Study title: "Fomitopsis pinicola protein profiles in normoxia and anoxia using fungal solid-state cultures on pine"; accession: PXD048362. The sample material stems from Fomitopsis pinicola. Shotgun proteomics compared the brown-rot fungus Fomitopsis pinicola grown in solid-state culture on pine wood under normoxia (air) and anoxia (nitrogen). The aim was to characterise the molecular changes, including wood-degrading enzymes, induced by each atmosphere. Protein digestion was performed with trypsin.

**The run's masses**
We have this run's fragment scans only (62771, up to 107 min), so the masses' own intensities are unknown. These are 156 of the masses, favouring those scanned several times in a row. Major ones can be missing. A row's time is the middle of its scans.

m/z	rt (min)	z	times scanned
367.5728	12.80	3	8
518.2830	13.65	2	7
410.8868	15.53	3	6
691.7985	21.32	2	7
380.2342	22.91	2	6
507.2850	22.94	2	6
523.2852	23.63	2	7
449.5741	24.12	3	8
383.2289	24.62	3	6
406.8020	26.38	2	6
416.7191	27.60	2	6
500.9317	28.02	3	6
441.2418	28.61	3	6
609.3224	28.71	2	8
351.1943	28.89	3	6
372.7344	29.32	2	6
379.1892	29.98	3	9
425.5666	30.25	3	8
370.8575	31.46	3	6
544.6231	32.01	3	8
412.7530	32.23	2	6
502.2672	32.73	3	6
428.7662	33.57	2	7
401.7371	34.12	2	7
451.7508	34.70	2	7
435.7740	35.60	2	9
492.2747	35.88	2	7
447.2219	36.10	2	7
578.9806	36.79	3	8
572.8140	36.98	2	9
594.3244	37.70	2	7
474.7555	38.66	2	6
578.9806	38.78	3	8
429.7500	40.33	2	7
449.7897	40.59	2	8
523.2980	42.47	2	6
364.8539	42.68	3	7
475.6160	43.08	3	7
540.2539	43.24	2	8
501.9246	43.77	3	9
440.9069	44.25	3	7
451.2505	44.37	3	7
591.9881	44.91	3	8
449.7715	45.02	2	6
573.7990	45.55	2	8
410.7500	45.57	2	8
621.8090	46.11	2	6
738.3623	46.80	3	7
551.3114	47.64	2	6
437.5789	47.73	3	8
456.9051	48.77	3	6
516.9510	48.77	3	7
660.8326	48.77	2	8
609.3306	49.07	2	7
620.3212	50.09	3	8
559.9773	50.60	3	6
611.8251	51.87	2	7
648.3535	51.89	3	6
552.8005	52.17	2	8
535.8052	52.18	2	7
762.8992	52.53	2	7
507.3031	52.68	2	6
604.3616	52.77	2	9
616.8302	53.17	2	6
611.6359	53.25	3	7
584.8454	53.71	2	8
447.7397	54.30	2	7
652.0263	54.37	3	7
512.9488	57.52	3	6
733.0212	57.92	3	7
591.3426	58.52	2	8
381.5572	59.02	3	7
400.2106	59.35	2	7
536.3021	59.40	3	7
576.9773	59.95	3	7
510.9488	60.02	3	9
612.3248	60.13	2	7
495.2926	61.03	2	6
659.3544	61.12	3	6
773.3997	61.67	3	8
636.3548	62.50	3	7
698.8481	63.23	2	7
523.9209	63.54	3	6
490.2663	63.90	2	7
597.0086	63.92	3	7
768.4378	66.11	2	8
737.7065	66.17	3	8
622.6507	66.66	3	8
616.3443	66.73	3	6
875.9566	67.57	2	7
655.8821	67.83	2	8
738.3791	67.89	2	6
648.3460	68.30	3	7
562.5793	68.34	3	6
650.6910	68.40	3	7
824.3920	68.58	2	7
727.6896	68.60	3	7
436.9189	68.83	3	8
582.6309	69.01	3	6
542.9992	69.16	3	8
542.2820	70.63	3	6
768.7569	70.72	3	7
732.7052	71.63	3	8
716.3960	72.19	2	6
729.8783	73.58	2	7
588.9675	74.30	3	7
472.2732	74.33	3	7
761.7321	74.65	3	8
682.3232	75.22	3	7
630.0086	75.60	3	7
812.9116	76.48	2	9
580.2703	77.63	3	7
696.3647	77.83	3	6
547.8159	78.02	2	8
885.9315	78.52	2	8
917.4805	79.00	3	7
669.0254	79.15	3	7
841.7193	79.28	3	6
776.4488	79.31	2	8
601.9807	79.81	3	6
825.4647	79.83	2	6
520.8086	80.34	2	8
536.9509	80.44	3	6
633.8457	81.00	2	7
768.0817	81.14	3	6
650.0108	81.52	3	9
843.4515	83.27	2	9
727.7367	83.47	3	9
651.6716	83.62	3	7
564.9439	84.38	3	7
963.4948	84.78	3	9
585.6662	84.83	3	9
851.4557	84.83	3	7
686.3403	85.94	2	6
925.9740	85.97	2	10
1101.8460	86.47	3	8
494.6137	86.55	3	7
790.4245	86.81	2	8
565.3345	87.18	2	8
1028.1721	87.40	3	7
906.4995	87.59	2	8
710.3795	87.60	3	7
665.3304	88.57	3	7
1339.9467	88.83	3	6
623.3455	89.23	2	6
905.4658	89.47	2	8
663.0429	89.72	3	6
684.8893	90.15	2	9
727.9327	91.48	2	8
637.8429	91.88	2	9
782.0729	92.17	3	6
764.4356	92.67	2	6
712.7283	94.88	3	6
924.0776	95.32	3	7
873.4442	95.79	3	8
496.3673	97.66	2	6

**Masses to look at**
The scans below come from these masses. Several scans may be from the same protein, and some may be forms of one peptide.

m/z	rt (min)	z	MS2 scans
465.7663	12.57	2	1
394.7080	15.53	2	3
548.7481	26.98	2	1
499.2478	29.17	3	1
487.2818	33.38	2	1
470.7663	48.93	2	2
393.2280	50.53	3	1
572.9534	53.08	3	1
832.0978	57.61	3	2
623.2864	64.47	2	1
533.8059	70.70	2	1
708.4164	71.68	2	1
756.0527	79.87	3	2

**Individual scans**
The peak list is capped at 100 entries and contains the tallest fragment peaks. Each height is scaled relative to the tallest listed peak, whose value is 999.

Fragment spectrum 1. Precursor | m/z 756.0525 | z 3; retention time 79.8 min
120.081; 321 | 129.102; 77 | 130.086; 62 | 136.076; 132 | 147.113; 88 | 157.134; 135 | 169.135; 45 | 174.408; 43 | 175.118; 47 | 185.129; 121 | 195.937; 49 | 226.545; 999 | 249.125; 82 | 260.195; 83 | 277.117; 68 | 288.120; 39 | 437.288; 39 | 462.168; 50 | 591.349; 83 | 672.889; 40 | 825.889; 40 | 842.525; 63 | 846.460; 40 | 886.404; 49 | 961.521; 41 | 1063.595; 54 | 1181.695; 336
Peak labels:
120.08: immonium F
129.10: y1-18
130.09: y1-17
136.08: immonium Y
147.11: y1
157.13: a2
185.13: b2
249.13: int(FE-28)
260.20: y2
277.12: int(FE)
591.35: y10(2+)
672.89: y11(2+)
842.53: y7
1181.70: y10
Candidate peptides: {"ALFEDTGGMYPELITRPDIK": 0.90}
Protein: Cyclohydrolase (FOMPIDRAFT_1031947, S8FGM9, Fomitopsis schrenkii)

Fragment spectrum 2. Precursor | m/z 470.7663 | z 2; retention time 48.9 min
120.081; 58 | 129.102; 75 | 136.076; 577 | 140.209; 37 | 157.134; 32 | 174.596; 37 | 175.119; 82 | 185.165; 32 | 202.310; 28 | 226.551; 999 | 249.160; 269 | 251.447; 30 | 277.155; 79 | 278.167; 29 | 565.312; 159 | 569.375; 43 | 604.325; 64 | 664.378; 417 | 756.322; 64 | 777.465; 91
Peak labels:
136.08: immonium Y
175.12: y1
249.16: a2
277.16: b2
565.31: y4
664.38: y5
777.47: y6
Candidate peptides: {"YLVYNLR": 0.99}
Protein: Cyclohydrolase (FOMPIDRAFT_1031947, S8FGM9, Fomitopsis schrenkii)

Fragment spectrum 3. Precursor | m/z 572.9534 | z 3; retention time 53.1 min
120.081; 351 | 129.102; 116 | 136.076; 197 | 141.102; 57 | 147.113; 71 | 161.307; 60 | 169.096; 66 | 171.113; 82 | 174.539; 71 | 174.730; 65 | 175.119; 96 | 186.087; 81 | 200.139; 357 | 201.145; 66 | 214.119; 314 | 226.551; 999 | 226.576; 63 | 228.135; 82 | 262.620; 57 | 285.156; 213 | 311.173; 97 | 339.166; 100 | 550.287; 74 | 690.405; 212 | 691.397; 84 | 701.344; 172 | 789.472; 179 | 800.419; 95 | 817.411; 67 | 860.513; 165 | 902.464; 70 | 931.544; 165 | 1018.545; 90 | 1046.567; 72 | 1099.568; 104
Peak labels:
120.08: immonium F
175.12: y1
200.14: a2
201.15: a2 13C
228.14: b2
550.29: y9(2+)
701.34: y5
800.42: y6
1099.57: y9
Candidate peptides: {"NIFENPTTVQFNHR": 0.90}
Protein: COX15-CtaA-domain-containing protein (FOMPIDRAFT_1025588, S8DRI2, Fomitopsis schrenkii)
Probable second peptide in the scan: VNAAVLSELTK, 2+, precursor 572.83. Ions: y1 147.11, b2 214.12, b3 285.16, y6 690.41, y7 789.47, y8 860.51, y9 931.54

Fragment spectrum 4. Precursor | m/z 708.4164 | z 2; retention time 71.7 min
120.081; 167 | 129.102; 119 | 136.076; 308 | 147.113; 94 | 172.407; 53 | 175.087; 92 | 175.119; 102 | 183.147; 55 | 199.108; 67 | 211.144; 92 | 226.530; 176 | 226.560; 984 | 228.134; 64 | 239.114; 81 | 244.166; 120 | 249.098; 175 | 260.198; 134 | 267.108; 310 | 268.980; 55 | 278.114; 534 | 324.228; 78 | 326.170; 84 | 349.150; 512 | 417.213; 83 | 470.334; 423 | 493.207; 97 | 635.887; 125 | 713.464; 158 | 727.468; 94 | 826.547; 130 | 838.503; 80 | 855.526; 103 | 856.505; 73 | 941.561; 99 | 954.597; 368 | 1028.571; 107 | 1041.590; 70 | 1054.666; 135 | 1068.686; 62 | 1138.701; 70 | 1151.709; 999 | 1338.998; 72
Peak labels:
129.10: y1-18
136.08: immonium Y
147.11: y1
260.20: y2
278.11: b2
324.23: int(IPI)
349.15: b3
470.33: y4
727.47: y7
838.50: y8-17
855.53: y8
954.60: y9
1138.70: y11
Candidate peptides: {"YNAIVQSGIPILK": 0.99}
Protein: Cyclohydrolase (FOMPIDRAFT_1031947, S8FGM9, Fomitopsis schrenkii)

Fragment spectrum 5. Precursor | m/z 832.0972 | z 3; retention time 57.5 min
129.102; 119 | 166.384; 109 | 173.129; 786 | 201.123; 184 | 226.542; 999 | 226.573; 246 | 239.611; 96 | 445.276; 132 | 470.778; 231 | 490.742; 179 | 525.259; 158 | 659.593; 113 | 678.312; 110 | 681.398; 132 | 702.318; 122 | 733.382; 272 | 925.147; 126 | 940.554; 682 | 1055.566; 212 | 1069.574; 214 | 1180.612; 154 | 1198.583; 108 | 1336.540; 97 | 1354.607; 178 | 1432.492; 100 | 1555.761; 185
Peak labels:
129.10: y1-18
173.13: a2
201.12: b2
445.28: y4
470.78: y9(2+)
681.40: b6
940.55: y9
1055.57: y10
1180.61: b11
Candidate peptides: {"SLPLRNPDGTESTADPGVEIAINK": 0.90}
Protein: Cyclohydrolase (FOMPIDRAFT_1031947, S8FGM9, Fomitopsis schrenkii)

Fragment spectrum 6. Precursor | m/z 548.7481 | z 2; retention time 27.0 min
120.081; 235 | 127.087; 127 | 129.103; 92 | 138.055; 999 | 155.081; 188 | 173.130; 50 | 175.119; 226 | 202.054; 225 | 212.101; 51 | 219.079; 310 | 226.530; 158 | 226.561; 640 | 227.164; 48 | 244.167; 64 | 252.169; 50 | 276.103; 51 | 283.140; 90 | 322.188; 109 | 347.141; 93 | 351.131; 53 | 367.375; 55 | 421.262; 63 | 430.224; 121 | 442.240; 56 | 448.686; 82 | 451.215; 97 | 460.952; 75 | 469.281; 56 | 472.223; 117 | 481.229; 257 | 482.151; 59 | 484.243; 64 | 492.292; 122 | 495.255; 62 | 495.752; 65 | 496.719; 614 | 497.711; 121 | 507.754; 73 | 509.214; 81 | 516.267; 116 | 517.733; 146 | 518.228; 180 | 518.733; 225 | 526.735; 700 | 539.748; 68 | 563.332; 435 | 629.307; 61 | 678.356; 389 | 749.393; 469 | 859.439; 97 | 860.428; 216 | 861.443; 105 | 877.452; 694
Peak labels: nothing assigned
Candidate peptides: no confident match
Part of the spectrum fits: AM(+15.99)QADAAVFR, 2+, precursor 548.27. Ions: y1 175.12, b2 219.08, y2 322.19, b3 347.14, y4 492.29, y5 563.33, y6 678.36, y7 749.39, y8 877.45

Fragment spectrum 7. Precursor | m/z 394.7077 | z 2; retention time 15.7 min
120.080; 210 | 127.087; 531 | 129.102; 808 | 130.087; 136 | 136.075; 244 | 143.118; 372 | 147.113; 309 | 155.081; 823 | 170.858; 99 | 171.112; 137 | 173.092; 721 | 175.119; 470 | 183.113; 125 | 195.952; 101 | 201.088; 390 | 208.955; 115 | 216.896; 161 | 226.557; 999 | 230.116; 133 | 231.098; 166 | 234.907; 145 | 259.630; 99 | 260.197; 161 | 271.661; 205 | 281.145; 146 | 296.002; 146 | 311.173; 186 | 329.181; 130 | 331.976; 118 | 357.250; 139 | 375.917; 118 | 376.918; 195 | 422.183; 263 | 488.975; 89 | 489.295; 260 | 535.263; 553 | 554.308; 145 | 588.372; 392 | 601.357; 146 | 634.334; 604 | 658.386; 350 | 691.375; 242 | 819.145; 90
Peak labels:
127.09: a2
155.08: b2
175.12: y1
422.18: y3
535.26: y4
634.33: y5
Candidate peptides: {"GPVIC(+57.02)SR": 0.60}
Protein: Cyclohydrolase (FOMPIDRAFT_1031947, S8FGM9, Fomitopsis schrenkii), if the peptide is right

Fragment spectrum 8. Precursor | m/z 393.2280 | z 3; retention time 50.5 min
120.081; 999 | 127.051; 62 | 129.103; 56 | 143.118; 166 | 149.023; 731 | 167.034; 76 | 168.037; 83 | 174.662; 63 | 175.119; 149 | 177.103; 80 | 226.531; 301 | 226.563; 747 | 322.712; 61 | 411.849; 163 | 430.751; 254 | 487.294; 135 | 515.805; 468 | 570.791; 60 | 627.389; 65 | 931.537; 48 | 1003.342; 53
Peak labels:
120.08: immonium F
175.12: y1
177.10: a2
322.71: y5(2+)
430.75: y7(2+)
487.29: y8(2+)
515.81: y9(2+)
627.39: y5-17
Candidate peptides: {"FGISESLLRR": 0.98}
Protein: Cyclohydrolase (FOMPIDRAFT_1031947, S8FGM9, Fomitopsis schrenkii)

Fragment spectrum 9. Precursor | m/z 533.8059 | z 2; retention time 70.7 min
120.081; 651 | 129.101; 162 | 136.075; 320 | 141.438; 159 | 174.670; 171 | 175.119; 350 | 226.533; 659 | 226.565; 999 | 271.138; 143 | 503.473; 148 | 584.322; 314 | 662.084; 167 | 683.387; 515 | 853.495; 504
Peak labels:
120.08: immonium F
136.08: immonium Y
175.12: y1
271.14: b4
584.32: y4
683.39: y5
853.50: y7
Candidate peptides: {"GGVGLVVYFR": 0.99}
Protein: Cyclohydrolase (FOMPIDRAFT_1031947, S8FGM9, Fomitopsis schrenkii)

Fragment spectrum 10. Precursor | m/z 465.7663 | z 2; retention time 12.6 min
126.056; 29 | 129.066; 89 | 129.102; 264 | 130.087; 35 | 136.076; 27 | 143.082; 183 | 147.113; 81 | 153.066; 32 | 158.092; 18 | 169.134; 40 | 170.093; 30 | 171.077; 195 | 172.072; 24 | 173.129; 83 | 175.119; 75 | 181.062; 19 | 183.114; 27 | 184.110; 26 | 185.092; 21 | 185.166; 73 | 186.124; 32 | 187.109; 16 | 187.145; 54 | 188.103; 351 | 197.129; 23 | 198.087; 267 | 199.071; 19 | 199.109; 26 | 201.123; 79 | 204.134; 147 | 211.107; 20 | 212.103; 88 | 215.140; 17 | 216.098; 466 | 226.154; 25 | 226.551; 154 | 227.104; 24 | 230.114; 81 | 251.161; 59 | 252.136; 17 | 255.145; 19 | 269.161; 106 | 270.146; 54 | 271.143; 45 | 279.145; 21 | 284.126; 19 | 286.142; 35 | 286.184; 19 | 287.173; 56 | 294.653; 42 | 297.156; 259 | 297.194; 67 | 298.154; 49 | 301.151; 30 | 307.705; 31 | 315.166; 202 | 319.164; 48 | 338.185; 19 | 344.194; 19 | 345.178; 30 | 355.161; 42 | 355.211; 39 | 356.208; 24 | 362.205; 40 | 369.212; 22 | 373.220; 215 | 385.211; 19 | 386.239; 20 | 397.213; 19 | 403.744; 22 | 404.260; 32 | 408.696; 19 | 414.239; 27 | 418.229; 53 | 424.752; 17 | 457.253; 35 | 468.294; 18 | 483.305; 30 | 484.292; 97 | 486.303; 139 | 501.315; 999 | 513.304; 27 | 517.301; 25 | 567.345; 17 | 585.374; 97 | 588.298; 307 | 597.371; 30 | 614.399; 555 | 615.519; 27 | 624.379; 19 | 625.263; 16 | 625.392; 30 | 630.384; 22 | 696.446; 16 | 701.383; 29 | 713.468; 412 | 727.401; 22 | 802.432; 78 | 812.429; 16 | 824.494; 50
Peak labels:
129.10: y1-18
130.09: y1-17
147.11: y1
186.12: b2
187.11: y2-17
199.11: b4-17(2+)
204.13: y2
284.13: b3-17
301.15: b3
319.16: y3
386.24: a4
397.21: b4-17
414.24: b4
418.23: y4
457.25: prec-17(2+)
513.30: b5
517.30: y5
630.38: y6
727.40: b7
802.43: y8
Candidate peptides: {"KGDIVVDGK": 0.90}
Protein: Cyclohydrolase (FOMPIDRAFT_1031947, S8FGM9, Fomitopsis schrenkii)
Probable second peptide in the scan: AGTLPEQSK, 2+, precursor 465.75. Ions: b2 129.07, b3 230.11, y3 362.21, y5 588.30, y6 701.38

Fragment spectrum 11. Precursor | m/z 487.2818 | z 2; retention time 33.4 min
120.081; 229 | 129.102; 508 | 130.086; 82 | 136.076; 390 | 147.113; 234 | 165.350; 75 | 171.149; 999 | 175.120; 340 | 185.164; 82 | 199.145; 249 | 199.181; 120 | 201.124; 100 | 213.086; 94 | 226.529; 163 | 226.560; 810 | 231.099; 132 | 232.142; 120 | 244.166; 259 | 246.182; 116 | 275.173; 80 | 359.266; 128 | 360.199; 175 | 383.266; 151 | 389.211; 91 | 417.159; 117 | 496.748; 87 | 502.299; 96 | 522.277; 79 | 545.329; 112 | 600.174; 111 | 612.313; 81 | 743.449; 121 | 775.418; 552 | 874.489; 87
Peak labels:
129.10: y1-18
130.09: y1-17
147.11: y1
171.15: a2
199.15: b2
246.18: y2
359.27: y3
417.16: int(TEAD)
545.33: y5
775.42: y7
874.49: y8
Candidate peptides: {"VVTEADLVK": 0.99}
Protein: Cyclohydrolase (FOMPIDRAFT_1031947, S8FGM9, Fomitopsis schrenkii)

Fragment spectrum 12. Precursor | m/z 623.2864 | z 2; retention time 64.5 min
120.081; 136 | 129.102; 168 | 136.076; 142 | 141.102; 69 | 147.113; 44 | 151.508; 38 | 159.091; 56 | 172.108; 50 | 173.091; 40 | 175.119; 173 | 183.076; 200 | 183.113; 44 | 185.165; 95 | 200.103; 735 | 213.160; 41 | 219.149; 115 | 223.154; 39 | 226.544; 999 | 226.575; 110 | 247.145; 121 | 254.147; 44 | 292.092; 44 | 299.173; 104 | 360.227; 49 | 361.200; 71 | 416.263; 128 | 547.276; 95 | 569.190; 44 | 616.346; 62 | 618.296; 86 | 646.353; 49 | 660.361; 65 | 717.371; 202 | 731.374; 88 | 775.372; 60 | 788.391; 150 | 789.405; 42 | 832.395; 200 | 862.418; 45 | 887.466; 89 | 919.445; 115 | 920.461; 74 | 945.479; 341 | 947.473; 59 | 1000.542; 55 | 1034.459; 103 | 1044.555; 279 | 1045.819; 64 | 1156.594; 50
Peak labels:
159.09: immonium W
175.12: y1
361.20: y2
547.28: y3
569.19: b6-17
660.36: y4
862.42: y6
919.45: y7
1034.46: y8
Candidate peptides: {"NPDGSDIWWR": 0.90}
Protein: COX15-CtaA-domain-containing protein (FOMPIDRAFT_1025588, S8DRI2, Fomitopsis schrenkii)
Probable second peptide in the scan: AQVLDWDLQR, 2+, precursor 622.33. Ions: b2 200.10, b3 299.17, y3 416.26, y5 717.37, y6 832.40, y7 945.48

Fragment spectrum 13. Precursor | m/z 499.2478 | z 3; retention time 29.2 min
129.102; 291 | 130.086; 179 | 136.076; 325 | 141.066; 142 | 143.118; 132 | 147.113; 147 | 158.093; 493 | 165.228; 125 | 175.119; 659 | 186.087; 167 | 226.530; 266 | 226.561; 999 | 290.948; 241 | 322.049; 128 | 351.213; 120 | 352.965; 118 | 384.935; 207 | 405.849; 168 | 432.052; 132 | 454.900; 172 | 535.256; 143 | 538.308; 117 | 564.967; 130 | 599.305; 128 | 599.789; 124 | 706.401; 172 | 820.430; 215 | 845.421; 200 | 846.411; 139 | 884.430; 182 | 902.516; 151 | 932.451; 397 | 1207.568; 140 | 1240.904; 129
Peak labels:
136.08: immonium Y
158.09: a2
175.12: y1
186.09: b2
535.26: y9(2+)
538.31: y4
845.42: y7
932.45: y8
Candidate peptides: {"NAIGAHSGSYSIYR": 0.45, "NALGAHSGSYSIYR": 0.45}
Leucine and isoleucine cannot be told apart here.
Protein: Cyclohydrolase (FOMPIDRAFT_1031947, S8FGM9, Fomitopsis schrenkii)

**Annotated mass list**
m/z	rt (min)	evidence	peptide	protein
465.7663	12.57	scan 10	KGDIVVDGK	Cyclohydrolase (S8FGM9)
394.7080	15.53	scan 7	GPVIC(+57.02)SR (uncertain)	Cyclohydrolase (S8FGM9), if the peptide is right
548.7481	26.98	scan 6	unlabelled	-
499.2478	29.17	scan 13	NAIGAHSGSYSIYR (I or L uncertain)	Cyclohydrolase (S8FGM9)
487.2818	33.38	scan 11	VVTEADLVK	Cyclohydrolase (S8FGM9)
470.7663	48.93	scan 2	YLVYNLR	Cyclohydrolase (S8FGM9)
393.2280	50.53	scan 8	FGISESLLRR	Cyclohydrolase (S8FGM9)
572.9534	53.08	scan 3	NIFENPTTVQFNHR	COX15-CtaA-domain-containing protein (S8DRI2)
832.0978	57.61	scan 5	SLPLRNPDGTESTADPGVEIAINK	Cyclohydrolase (S8FGM9)
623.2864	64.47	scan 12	NPDGSDIWWR	COX15-CtaA-domain-containing protein (S8DRI2)
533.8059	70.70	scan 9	GGVGLVVYFR	Cyclohydrolase (S8FGM9)
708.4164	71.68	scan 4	YNAIVQSGIPILK	Cyclohydrolase (S8FGM9)
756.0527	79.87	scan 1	ALFEDTGGMYPELITRPDIK	Cyclohydrolase (S8FGM9)

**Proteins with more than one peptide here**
- Scans 1, 2, 4, 5, 8, 9, 10, 11 and 13: 9 peptides of Cyclohydrolase (FOMPIDRAFT_1031947, S8FGM9, Fomitopsis schrenkii). These scans cover residues 153-166, 251-259, 264-287, 303-332, 398-407, 419-425, 477-489 and 520-528 of its 539 residues. Scan 7 may belong here too.
- Scans 3 and 12: 2 peptides of COX15-CtaA-domain-containing protein (FOMPIDRAFT_1025588, S8DRI2, Fomitopsis schrenkii). These scans cover residues 375-398 of its 503 residues.